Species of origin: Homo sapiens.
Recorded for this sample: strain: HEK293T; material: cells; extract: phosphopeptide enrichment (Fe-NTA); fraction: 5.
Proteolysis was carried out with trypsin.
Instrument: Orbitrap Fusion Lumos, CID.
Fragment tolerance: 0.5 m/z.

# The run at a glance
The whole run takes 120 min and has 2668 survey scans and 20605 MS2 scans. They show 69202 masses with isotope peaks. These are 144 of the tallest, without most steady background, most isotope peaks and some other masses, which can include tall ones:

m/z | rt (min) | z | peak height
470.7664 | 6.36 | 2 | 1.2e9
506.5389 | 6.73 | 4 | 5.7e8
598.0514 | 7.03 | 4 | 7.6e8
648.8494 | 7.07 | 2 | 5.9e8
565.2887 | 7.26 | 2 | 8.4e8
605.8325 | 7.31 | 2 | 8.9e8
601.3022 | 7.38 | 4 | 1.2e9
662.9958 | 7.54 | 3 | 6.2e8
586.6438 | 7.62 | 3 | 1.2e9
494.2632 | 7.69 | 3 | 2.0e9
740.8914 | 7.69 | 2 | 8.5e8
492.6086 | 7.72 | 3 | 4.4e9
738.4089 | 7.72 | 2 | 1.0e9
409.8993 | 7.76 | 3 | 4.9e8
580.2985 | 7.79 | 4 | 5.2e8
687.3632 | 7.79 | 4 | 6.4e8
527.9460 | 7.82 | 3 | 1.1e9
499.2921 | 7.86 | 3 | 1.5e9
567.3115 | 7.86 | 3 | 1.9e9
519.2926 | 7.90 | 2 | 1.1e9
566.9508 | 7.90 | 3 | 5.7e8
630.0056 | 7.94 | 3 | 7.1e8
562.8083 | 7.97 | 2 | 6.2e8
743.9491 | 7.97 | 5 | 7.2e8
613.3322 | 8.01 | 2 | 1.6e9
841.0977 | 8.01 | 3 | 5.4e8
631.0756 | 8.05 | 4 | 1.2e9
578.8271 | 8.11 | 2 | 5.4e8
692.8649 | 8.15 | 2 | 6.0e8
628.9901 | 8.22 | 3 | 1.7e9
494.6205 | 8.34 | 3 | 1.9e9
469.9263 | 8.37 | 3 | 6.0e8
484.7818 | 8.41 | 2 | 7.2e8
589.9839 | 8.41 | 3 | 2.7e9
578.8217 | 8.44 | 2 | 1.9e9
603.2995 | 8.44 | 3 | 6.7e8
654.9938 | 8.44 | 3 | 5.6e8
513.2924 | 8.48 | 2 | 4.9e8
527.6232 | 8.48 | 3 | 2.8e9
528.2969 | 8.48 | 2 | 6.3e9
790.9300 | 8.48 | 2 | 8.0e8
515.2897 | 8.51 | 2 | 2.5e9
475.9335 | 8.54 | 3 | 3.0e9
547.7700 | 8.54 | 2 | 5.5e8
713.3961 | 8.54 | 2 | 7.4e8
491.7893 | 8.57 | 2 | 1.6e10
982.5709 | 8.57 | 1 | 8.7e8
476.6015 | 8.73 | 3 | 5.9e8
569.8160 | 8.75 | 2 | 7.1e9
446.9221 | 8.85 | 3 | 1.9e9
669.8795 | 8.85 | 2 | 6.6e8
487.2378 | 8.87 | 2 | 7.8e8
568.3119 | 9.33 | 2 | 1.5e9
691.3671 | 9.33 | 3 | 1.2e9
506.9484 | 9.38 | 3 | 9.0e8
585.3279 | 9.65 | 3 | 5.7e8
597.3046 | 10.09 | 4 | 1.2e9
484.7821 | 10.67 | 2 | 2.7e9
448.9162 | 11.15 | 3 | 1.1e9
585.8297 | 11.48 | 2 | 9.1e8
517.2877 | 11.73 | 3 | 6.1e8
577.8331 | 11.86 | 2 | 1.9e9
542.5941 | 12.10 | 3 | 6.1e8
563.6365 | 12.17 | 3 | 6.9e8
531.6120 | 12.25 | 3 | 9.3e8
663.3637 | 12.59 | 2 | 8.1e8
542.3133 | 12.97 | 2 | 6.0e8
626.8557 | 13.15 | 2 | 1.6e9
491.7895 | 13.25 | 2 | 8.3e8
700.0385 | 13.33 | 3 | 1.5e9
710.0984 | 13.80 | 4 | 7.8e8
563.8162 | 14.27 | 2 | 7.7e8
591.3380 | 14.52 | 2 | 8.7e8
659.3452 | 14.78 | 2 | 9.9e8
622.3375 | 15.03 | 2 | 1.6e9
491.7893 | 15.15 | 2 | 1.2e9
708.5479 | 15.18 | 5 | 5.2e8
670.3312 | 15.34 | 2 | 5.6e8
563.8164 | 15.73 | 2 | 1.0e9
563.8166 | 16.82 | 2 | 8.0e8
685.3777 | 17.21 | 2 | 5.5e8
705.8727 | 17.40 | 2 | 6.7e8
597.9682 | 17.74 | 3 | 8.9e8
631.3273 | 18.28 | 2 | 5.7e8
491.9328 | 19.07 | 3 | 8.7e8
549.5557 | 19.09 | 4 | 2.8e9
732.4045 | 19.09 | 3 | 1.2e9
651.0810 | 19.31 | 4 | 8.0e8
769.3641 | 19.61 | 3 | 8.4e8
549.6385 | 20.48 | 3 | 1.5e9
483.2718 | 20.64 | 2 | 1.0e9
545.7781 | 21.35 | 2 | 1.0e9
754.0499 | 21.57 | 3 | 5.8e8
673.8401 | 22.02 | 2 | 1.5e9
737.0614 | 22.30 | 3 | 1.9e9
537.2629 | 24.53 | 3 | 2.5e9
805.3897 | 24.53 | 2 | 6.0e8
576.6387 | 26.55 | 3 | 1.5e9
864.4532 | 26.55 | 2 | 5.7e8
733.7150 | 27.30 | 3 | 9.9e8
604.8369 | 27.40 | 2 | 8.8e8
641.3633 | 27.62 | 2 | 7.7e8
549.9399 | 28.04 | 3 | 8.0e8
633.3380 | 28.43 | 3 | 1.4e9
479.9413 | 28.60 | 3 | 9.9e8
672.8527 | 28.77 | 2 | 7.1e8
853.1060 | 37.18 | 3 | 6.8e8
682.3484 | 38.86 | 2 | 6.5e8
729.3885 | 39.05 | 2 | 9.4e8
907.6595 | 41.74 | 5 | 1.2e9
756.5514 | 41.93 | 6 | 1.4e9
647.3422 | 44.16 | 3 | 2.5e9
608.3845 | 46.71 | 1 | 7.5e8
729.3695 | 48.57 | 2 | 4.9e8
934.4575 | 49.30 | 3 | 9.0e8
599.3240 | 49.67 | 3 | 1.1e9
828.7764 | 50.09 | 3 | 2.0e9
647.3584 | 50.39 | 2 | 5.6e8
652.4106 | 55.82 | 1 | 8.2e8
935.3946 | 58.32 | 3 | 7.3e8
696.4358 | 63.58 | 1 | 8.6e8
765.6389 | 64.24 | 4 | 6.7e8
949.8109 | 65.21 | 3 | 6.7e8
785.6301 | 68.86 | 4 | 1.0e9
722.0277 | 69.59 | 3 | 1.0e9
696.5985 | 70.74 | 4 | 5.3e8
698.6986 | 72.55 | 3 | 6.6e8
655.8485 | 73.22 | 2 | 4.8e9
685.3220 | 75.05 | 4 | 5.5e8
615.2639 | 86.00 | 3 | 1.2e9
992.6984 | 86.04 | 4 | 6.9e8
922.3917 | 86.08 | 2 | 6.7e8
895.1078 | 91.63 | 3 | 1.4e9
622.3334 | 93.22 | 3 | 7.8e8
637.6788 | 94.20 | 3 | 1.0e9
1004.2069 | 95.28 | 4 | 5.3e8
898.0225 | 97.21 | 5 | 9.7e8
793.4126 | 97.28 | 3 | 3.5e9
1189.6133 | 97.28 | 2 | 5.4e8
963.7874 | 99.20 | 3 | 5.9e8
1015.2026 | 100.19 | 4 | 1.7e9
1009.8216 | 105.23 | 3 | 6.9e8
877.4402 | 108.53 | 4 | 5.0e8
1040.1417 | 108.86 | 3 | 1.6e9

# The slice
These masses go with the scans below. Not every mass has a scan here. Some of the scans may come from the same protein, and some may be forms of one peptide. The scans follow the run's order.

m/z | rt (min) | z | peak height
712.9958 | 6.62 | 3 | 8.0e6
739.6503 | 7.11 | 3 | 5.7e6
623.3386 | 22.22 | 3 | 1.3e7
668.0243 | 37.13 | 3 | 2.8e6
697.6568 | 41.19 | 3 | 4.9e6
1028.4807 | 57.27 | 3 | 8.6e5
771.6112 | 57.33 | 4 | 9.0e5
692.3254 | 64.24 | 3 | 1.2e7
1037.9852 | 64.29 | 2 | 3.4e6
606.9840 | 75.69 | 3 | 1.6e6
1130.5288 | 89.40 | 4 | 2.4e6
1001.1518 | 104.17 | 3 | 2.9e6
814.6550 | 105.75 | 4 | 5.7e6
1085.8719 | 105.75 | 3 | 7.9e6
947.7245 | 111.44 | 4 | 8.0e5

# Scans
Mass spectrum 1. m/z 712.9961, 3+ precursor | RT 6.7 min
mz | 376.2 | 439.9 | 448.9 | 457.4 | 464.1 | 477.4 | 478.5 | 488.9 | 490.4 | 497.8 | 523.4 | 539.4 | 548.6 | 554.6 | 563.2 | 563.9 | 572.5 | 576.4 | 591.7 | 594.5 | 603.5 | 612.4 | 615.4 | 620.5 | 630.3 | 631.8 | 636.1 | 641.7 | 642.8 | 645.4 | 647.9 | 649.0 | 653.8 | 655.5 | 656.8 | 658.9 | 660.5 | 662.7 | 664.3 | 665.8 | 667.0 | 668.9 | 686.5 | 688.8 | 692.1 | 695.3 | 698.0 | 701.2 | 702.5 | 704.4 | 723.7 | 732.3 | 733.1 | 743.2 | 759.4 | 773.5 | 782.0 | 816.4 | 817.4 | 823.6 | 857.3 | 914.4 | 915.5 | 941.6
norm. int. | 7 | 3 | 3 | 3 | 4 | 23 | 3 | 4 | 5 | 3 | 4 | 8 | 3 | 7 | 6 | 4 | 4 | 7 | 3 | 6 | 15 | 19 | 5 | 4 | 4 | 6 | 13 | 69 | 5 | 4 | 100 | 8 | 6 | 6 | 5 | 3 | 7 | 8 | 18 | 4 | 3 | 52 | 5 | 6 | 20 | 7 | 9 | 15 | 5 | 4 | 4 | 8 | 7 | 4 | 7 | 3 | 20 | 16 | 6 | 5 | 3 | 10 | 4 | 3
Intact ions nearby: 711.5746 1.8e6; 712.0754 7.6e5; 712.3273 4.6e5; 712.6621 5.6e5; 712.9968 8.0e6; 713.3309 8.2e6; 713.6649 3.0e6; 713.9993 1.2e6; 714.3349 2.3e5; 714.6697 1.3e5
Explained peaks:
376.2  y1
477.4  y2
478.5  y2 isotope
539.4  b8-H2O^2
576.4  y3
591.7  b10-H3PO4^2
603.5  b9-H2O^2
612.4  b9^2
636.1  y10^2
645.4  y4-H3PO4
664.3  a4
668.9  b11^2
692.1  b4
698.0  b12^2
702.5  y5-H3PO4
732.3  b13-H3PO4^2
759.4  y6-H3PO4
782.0  b14-H3PO4^2
816.4  y7-H3PO4
817.4  y7-H3PO4 isotope
857.3  y6
914.4  y7
915.5  y7 isotope
Rank 1: [TMT6plex]-AS[Phospho]SHSSQTQGGGS[Phospho]VTK[TMT6plex]
Conf.: less likely
Could also be: [TMT6plex]-ASS[Phospho]HSSQTQGGGS[Phospho]VTK[TMT6plex] (less likely); [TMT6plex]-ASSHSS[Phospho]QTQGGGS[Phospho]VTK[TMT6plex] (less likely); [TMT6plex]-ASSHS[Phospho]SQTQGGGS[Phospho]VTK[TMT6plex] (less likely)
Source protein: Prelamin-A/C (LMNA, P02545)

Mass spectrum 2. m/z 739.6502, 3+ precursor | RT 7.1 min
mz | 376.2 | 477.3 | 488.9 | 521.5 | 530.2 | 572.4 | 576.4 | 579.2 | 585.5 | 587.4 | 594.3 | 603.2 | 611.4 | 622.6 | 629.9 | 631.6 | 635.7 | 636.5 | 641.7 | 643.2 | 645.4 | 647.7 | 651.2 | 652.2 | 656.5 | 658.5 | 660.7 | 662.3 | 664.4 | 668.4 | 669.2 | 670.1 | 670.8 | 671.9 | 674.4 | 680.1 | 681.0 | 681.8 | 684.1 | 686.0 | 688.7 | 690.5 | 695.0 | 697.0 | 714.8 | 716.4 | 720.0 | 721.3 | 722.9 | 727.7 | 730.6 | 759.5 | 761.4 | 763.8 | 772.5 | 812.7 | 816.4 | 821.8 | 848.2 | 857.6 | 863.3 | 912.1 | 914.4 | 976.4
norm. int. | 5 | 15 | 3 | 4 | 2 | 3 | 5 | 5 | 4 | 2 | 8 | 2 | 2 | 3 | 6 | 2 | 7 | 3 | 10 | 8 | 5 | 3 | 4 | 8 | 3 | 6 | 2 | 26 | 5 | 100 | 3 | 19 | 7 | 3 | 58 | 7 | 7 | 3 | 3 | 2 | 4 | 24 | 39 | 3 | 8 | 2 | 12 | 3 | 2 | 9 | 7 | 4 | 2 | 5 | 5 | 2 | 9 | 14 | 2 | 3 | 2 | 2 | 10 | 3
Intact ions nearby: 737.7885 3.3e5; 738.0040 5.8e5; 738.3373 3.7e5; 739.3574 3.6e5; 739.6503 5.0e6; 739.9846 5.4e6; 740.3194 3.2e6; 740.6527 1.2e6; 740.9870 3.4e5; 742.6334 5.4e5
Explained peaks:
376.2  y1
477.3  y2
488.9  b7-H3PO4^2
572.4  y9^2
576.4  y3
594.3  b4-H3PO4
643.2  b9-H2O^2
645.4  y4-H3PO4
674.4  b4-H2O
714.8  y12-H3PO4^2
759.5  y6-H3PO4
761.4  b5-H3PO4
772.5  b13-H3PO4^2
816.4  y7-H3PO4
821.8  b14-H3PO4^2 or b13^2
857.6  y6
914.4  y7
976.4  b7-H3PO4
Rank 1: [TMT6plex]-AS[Phospho]SHS[Phospho]SQTQGGGS[Phospho]VTK[TMT6plex]
Conf.: less likely
Could also be: [TMT6plex]-ASS[Phospho]HS[Phospho]SQTQGGGS[Phospho]VTK[TMT6plex] (less likely); [TMT6plex]-AS[Phospho]SHSS[Phospho]QTQGGGS[Phospho]VTK[TMT6plex] (less likely); [TMT6plex]-ASS[Phospho]HSS[Phospho]QTQGGGS[Phospho]VTK[TMT6plex] (less likely)
Source protein: Prelamin-A/C (LMNA, P02545)

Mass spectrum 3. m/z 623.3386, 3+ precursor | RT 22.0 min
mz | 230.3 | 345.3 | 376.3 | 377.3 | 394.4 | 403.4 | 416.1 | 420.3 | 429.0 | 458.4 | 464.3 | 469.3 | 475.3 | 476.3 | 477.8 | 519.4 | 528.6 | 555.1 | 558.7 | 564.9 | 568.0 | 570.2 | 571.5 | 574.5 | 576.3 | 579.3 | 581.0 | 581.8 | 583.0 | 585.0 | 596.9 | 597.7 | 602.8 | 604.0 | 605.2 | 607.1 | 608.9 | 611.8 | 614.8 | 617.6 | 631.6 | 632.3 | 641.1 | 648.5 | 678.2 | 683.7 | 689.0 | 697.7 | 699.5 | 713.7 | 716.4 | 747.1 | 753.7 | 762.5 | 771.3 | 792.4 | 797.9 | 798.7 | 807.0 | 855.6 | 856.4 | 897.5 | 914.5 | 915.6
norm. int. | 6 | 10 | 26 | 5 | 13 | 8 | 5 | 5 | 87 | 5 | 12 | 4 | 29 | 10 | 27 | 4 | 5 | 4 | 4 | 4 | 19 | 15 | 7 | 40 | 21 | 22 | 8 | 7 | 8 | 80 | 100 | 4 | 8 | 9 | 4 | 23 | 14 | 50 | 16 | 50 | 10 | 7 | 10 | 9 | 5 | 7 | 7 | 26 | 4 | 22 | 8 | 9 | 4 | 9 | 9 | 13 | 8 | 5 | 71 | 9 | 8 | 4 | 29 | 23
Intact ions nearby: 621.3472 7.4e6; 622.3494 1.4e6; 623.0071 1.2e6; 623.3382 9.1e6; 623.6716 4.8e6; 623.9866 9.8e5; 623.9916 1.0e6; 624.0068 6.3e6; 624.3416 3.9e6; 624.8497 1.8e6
Explained peaks:
345.3  b1
376.3  y1
377.3  y1 isotope
394.4  b5^2
416.1  b2
429.0  b6-H3PO4^2
475.3  y2
476.3  y2 isotope
477.8  b6^2
617.6  precursor-H2O^3
641.1  b9^2
648.5  b10-H3PO4^2
678.2  y10-H3PO4^2
697.7  b10^2 or b11-H3PO4^2
699.5  y4-NH3
713.7  y11-H3PO4^2
716.4  y4
747.1  b11^2
762.5  y11^2
914.5  y6
Rank 1: [TMT6plex]-DATNRS[Phospho]PTQIVK[TMT6plex]
Conf.: almost certain
Source protein: Rho GTPase-activating protein 32 (ARHGAP32, A7KAX9)

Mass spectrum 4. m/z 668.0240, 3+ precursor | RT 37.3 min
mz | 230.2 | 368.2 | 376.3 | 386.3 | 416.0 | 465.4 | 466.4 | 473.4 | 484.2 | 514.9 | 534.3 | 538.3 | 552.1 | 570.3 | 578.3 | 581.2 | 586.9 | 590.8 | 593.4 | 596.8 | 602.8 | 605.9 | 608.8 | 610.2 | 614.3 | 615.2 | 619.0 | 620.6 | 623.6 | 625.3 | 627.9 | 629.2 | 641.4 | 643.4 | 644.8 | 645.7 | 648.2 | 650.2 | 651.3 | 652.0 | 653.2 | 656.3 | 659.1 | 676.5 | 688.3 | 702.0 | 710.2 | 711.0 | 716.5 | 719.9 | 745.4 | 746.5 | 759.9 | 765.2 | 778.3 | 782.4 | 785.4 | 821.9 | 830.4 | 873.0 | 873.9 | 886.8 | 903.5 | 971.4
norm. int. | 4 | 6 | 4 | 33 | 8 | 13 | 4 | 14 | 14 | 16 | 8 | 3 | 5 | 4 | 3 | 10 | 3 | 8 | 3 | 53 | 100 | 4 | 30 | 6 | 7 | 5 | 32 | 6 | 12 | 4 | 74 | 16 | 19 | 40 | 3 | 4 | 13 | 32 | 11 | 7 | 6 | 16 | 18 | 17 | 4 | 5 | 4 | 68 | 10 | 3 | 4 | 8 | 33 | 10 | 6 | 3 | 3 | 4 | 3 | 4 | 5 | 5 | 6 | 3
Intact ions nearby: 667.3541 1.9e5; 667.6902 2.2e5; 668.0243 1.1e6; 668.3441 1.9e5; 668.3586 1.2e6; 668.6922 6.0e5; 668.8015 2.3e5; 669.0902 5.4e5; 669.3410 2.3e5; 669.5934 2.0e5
Explained peaks:
376.3  y1
386.3  b2-H3PO4
416.0  y3^2
465.4  y4^2
473.4  y2
484.2  b2
514.9  y5^2
581.2  b3
586.9  b8^2
627.9  y7^2
650.2  b4-H3PO4
651.3  b4-H3PO4 isotope
711.0  y9-H3PO4^2 or y8^2
716.5  b9-H3PO4^2
759.9  y9^2
765.2  b10-H3PO4^2 or b9^2
Rank 1: [TMT6plex]-SS[Phospho]PS[Phospho]PEVVK[TMT6plex]PK[TMT6plex]
Conf.: more likely than not
Could also be: [TMT6plex]-S[Phospho]SPS[Phospho]PEVVK[TMT6plex]PK[TMT6plex] (less likely)
Source protein: Probable JmjC domain-containing histone demethylation protein 2C (JMJD1C, Q15652)

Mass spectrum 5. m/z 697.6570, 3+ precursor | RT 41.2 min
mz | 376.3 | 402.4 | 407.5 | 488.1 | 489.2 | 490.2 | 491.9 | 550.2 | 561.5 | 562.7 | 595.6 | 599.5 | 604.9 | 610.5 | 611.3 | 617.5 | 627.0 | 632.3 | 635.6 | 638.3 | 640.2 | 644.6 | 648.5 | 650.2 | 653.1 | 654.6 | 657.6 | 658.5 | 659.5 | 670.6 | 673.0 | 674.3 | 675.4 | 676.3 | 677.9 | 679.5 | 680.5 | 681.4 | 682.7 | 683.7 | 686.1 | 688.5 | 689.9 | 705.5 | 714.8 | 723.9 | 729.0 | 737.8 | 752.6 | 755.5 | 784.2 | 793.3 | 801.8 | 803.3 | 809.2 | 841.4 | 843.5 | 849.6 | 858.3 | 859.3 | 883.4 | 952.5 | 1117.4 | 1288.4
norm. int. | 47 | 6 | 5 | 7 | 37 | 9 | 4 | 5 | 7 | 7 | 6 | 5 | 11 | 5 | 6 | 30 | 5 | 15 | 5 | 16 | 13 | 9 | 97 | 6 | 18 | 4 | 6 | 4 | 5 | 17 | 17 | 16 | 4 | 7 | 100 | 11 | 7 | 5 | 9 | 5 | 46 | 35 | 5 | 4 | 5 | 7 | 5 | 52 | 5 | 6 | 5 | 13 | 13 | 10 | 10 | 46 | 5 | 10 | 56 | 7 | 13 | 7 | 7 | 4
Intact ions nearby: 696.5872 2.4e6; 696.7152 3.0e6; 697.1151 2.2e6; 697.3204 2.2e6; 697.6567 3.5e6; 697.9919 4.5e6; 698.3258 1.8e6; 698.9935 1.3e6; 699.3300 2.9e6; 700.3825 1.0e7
Explained peaks:
376.3  y1
489.2  y2
490.2  y2 isotope
561.5  y7^2
599.5  y3-H2O
604.9  y8^2
617.5  y3
640.2  b3
644.6  b9^2
737.8  b10^2
793.3  b11-H2O^2 or b11-NH3^2
801.8  b11^2
803.3  y4
809.2  b12-H3PO4^2
849.6  b12-H2O^2
858.3  b12^2
883.4  b5
1117.4  b7
1288.4  b9
Rank 1: [TMT6plex]-S[Phospho]NEDQSM[Oxidation]GNWQIK[TMT6plex]
Conf.: almost certain
Source protein: Prelamin-A/C (LMNA, P02545)

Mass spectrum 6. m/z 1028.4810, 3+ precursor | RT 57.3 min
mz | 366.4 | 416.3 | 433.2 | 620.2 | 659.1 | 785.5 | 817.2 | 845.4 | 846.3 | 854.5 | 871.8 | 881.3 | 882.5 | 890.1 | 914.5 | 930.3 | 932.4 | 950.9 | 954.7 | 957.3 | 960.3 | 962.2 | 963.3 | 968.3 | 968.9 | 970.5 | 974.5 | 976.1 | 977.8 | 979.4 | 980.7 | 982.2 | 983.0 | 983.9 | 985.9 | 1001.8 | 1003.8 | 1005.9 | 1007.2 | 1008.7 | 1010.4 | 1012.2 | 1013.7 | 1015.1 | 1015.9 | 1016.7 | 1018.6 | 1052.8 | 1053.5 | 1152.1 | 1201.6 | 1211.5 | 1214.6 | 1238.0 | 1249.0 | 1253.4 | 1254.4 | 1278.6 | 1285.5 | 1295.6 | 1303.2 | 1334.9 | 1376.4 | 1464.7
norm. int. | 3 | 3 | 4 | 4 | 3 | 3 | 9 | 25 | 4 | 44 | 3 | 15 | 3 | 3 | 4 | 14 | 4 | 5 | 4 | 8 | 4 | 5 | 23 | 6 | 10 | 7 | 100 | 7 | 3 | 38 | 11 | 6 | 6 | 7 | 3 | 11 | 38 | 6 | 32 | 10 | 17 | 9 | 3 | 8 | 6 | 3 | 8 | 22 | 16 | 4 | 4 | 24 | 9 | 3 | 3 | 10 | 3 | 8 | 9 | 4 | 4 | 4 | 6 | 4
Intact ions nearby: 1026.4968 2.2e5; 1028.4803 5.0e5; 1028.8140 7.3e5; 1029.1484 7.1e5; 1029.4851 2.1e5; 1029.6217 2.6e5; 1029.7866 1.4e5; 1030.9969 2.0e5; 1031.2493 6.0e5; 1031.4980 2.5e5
Explained peaks:
416.3  b2
785.5  b6
845.4  b14-H2O^2
854.5  b14^2
881.3  y9
1001.8  y18^2 or y19-H3PO4^2
1018.6  b17^2
1053.5  b18-H3PO4^2
1214.6  b21^2
1278.6  y13-H3PO4
1376.4  y13
Rank 1: [TMT6plex]-SVPQSGPTVRPQEDAWAS[Phospho]PGAYGM[Oxidation]GGR
Conf.: highly likely
Source protein: BAG family molecular chaperone regulator 4 (BAG4, O95429)

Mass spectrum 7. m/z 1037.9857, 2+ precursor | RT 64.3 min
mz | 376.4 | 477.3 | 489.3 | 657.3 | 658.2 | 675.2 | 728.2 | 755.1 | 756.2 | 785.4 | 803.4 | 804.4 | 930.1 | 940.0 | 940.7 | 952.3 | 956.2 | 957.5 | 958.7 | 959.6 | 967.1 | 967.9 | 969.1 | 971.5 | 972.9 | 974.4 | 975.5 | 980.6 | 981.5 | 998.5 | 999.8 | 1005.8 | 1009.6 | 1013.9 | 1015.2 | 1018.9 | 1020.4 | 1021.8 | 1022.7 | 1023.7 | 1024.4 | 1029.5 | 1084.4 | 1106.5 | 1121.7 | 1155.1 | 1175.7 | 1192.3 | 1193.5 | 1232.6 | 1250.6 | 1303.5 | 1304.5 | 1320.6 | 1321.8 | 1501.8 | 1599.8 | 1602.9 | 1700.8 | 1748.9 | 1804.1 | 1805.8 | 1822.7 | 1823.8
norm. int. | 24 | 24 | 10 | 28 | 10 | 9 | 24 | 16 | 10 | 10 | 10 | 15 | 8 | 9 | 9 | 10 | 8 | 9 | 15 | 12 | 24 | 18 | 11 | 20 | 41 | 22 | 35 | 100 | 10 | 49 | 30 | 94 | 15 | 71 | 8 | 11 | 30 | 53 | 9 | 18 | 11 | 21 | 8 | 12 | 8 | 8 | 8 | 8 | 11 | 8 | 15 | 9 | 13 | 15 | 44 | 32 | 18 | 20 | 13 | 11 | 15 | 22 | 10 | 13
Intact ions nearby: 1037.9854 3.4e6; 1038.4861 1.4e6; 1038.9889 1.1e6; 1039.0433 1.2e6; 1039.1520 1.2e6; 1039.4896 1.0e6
Relative to scan 5, the neutral mass is about 15.99 Da lighter. Recurring here: that scan's y1, y2 and y4.
Explained peaks:
376.4  y1
489.3  y2
657.3  b4-H3PO4
658.2  b4-H3PO4 isotope
755.1  b4
756.2  b4 isotope
785.4  b5-H3PO4 or y4-H2O
803.4  y4
952.3  b6-H2O
974.4  y6
1084.4  b7-NH3
1175.7  y8-NH3
1192.3  y8
1303.5  y9-NH3
1320.6  y9
Rank 1: [TMT6plex]-S[Phospho]NEDQSMGNWQIK[TMT6plex]
Conf.: highly likely
Source protein: Prelamin-A/C (LMNA, P02545)

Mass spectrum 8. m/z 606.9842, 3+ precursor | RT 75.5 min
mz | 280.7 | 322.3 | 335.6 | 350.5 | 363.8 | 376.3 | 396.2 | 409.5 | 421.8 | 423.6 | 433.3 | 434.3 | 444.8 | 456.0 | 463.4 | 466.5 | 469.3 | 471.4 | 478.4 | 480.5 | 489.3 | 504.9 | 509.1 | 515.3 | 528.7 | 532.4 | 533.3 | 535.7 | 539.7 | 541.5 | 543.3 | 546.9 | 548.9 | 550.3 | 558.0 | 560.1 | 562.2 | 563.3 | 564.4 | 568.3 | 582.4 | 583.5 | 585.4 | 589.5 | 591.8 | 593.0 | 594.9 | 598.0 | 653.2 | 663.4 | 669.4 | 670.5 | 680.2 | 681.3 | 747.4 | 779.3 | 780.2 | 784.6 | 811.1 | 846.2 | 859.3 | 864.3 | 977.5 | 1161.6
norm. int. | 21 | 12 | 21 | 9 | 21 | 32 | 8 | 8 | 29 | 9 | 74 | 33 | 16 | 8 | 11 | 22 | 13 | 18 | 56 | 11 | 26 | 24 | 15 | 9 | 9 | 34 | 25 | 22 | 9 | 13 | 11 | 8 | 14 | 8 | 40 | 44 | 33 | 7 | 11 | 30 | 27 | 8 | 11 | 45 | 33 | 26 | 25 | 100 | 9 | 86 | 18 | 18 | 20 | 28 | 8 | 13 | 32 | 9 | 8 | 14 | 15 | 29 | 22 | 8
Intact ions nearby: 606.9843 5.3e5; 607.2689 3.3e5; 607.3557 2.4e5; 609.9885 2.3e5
Explained peaks:
376.3  y1
421.8  b8^2
471.4  y2-H2O
489.3  y2 or y6^2
539.7  y7^2 or y8-H3PO4^2
546.9  b10^2
670.5  y3
681.3  y11^2
977.5  y6
Rank 1: [TMT6plex]-SAAAGGPTSYGT[Phospho]LK[TMT6plex]
Conf.: about even
Source protein: mRNA decay activator protein ZFP36L2 (ZFP36L2, P47974), if the peptide is right

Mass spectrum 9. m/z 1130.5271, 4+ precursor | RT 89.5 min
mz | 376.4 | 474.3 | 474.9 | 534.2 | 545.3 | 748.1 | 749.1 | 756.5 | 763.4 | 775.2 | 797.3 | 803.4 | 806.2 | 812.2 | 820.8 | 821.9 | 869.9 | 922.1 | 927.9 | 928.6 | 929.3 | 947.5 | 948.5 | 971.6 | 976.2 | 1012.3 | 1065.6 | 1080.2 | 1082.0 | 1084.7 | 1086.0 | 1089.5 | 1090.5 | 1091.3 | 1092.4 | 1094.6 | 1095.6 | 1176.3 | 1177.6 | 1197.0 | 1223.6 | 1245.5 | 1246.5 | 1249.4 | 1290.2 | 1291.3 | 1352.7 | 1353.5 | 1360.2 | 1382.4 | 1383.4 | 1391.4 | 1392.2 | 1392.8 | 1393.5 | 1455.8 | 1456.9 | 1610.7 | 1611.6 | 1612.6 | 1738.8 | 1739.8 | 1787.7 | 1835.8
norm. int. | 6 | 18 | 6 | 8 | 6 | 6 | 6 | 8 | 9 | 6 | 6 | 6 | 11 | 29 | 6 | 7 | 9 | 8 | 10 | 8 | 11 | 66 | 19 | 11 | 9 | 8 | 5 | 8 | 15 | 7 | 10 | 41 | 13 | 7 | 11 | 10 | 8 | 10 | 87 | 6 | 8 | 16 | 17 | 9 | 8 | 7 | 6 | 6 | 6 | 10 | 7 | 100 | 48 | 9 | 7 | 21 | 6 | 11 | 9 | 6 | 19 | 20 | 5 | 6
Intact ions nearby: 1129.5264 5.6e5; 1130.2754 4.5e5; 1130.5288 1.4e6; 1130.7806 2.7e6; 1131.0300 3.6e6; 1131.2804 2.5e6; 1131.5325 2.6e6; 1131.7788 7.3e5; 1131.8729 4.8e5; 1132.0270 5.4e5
Explained peaks:
376.4  y1
474.3  y2-NH3 or y7^2
545.3  b8^2
763.4  y5
947.5  y7
1089.5  b8
1090.5  b8 isotope
1094.6  y8
1095.6  y8 isotope
1176.3  b20^2 or y20-NH3^2
1223.6  y9
1245.5  b10-H3PO4
1352.7  y10
1391.4  y24^2
1610.7  b13
1611.6  b13 isotope
1738.8  b14
1739.8  b14 isotope
1835.8  b15
Rank 1: [TMT6plex]-NQMGDSNISS[Phospho]PGLQPSTQLSNLGSTETLEEM[Oxidation]PSGSQDK[TMT6plex]
Conf.: more likely than not
Could also be: [TMT6plex]-NQMGDSNIS[Phospho]SPGLQPSTQLSNLGSTETLEEM[Oxidation]PSGSQDK[TMT6plex] (less likely)
Source protein: mRNA-decapping enzyme 1A (DCP1A, Q9NPI6)

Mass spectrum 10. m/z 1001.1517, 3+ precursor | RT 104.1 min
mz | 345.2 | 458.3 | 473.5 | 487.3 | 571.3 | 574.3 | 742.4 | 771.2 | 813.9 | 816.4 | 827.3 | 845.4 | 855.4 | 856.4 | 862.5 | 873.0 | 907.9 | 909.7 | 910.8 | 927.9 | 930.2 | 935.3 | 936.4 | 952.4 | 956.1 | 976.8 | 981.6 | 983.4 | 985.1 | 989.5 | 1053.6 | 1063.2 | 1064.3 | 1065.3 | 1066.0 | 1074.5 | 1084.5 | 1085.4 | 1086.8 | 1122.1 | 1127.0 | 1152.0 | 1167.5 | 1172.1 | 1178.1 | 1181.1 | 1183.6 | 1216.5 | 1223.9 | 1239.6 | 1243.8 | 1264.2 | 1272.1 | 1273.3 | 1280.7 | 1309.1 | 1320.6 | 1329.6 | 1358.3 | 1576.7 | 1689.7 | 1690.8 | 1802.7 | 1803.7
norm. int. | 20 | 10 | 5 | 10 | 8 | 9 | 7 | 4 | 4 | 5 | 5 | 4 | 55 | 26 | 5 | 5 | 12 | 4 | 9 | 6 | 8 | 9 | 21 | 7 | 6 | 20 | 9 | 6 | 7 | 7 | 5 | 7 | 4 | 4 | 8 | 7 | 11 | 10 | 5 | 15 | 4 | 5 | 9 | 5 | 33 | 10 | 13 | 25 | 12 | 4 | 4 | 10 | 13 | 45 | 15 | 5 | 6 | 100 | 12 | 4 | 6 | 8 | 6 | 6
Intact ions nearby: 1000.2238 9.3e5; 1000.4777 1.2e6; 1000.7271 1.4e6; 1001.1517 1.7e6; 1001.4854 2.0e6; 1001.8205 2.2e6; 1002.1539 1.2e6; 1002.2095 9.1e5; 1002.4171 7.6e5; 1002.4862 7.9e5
Explained peaks:
345.2  y4
458.3  y5
487.3  b3
571.3  y6
574.3  b4
742.4  b6
827.3  y9
855.4  b7
856.4  b7 isotope
910.8  b16-H3PO4^2
1053.6  b9
1084.5  y11
1152.0  b19^2
1167.5  b21-H3PO4^2
1183.6  y12
1216.5  b21^2
1223.9  b22-H3PO4^2
1239.6  b11
1329.6  b23^2
Rank 1: [TMT6plex]-GTVSPALPTGES[Phospho]PEWVQEQGALLGPDG
Conf.: almost certain
Source protein: Zinc finger protein 358 (ZNF358, Q9NW07)

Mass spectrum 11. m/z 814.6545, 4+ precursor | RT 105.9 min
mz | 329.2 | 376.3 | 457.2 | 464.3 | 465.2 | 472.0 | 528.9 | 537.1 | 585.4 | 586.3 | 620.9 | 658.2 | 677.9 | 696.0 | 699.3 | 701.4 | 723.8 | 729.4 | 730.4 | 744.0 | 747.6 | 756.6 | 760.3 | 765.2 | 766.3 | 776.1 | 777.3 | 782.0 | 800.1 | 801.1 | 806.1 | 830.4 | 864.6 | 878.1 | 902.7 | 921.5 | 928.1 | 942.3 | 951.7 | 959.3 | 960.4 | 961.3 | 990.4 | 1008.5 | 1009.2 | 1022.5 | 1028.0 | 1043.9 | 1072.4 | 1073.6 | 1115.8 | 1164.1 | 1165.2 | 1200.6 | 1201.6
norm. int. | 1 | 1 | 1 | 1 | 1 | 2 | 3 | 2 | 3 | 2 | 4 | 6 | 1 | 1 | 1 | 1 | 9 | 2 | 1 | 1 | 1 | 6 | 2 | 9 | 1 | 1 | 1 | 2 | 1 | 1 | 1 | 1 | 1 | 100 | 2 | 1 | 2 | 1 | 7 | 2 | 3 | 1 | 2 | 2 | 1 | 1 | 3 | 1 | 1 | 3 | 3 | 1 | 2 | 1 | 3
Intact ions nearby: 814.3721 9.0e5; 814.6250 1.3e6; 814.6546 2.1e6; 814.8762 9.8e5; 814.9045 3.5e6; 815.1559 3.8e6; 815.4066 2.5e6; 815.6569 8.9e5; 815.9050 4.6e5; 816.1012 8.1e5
Explained peaks:
585.4  b10^2
620.9  b11^2
760.3  y6
951.7  y16^2
1008.5  y17^2
Rank 1: [TMT6plex]-ELPSQASGGLANPPPVNLEDS[Phospho]LDEDLIR
Conf.: highly likely
Source protein: Ubinuclein-1 (UBN1, Q9NPG3)

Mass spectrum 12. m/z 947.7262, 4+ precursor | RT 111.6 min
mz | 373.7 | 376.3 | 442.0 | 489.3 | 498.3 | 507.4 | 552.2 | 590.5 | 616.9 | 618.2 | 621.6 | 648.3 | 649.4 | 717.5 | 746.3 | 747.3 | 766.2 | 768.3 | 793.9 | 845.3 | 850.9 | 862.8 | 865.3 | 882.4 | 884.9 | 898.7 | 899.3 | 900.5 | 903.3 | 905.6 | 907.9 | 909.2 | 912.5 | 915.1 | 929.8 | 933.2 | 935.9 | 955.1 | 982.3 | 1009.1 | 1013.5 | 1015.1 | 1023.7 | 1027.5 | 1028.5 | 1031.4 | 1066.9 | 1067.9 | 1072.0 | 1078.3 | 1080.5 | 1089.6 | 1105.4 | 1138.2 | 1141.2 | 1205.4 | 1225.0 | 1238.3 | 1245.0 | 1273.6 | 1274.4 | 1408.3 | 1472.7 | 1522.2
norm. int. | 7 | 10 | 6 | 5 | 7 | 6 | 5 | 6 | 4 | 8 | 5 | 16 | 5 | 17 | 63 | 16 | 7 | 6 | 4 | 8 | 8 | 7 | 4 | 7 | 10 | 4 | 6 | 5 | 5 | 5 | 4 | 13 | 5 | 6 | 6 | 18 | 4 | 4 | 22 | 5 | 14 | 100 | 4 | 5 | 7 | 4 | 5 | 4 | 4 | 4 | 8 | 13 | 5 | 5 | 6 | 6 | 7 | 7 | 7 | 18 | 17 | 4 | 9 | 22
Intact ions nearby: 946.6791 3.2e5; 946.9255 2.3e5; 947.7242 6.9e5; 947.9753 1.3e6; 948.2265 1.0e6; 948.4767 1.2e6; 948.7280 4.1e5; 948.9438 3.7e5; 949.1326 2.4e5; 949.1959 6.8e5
Explained peaks:
552.2  y4
618.2  b4-H2O
648.3  y6-H3PO4
746.3  y6
793.9  b12^2
845.3  y7
850.9  b13^2
882.4  b6-H2O
884.9  b14-H3PO4^2
912.5  y18-H3PO4^2
1013.5  b7
1027.5  y9-NH3
1080.5  b17-H2O^2
1089.6  b17^2
1138.2  b18^2
1238.3  b20^2
1273.6  b21^2 or b22-H3PO4^2
1408.3  b24^2
1472.7  b26-H3PO4^2 or b25^2
1522.2  b26^2
Rank 1: [TMT6plex]-HAPTYTIPLS[Phospho]PVLS[Phospho]PTLPAEAPTAQVPPS[Phospho]LPR
Conf.: highly likely
Source protein: mRNA-decapping enzyme 1A (DCP1A, Q9NPI6)

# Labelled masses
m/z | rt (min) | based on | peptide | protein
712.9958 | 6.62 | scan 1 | [TMT6plex]-AS[Phospho]SHSSQTQGGGS[Phospho]VTK[TMT6plex] (site uncertain) | LMNA
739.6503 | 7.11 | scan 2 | [TMT6plex]-AS[Phospho]SHS[Phospho]SQTQGGGS[Phospho]VTK[TMT6plex] (site uncertain) | LMNA
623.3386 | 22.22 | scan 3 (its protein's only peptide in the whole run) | [TMT6plex]-DATNRS[Phospho]PTQIVK[TMT6plex] | ARHGAP32 (rests on one peptide)
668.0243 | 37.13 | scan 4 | [TMT6plex]-SS[Phospho]PS[Phospho]PEVVK[TMT6plex]PK[TMT6plex] (site uncertain) | JMJD1C
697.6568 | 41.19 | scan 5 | [TMT6plex]-S[Phospho]NEDQSM[Oxidation]GNWQIK[TMT6plex] | LMNA
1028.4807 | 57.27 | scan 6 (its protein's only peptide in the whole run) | [TMT6plex]-SVPQSGPTVRPQEDAWAS[Phospho]PGAYGM[Oxidation]GGR | BAG4 (rests on one peptide)
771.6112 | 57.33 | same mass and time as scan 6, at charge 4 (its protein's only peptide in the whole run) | [TMT6plex]-SVPQSGPTVRPQEDAWAS[Phospho]PGAYGM[Oxidation]GGR | BAG4 (rests on one peptide)
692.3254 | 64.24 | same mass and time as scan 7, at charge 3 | [TMT6plex]-S[Phospho]NEDQSMGNWQIK[TMT6plex] | LMNA
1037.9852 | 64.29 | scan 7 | [TMT6plex]-S[Phospho]NEDQSMGNWQIK[TMT6plex] | LMNA
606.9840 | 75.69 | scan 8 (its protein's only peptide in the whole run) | [TMT6plex]-SAAAGGPTSYGT[Phospho]LK[TMT6plex] (uncertain) | ZFP36L2, if the peptide is right (rests on one peptide)
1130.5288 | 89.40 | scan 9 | [TMT6plex]-NQMGDSNISS[Phospho]PGLQPSTQLSNLGSTETLEEM[Oxidation]PSGSQDK[TMT6plex] (site uncertain) | DCP1A
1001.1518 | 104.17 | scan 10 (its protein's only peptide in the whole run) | [TMT6plex]-GTVSPALPTGES[Phospho]PEWVQEQGALLGPDG | ZNF358 (rests on one peptide)
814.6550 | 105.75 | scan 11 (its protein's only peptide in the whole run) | [TMT6plex]-ELPSQASGGLANPPPVNLEDS[Phospho]LDEDLIR | UBN1 (rests on one peptide)
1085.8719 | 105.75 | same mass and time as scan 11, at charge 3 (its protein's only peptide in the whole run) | [TMT6plex]-ELPSQASGGLANPPPVNLEDS[Phospho]LDEDLIR | UBN1 (rests on one peptide)
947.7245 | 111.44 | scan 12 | [TMT6plex]-HAPTYTIPLS[Phospho]PVLS[Phospho]PTLPAEAPTAQVPPS[Phospho]LPR | DCP1A

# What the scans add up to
- Scans 1, 2, 5 and 7: 2 peptides of Prelamin-A/C (LMNA, P02545). These scans cover residues 402-417 and 458-470 of its 664 residues.
- Scans 9 and 12: 2 peptides of mRNA-decapping enzyme 1A (DCP1A, Q9NPI6). These scans cover residues 171-208 and 306-337 of its 582 residues.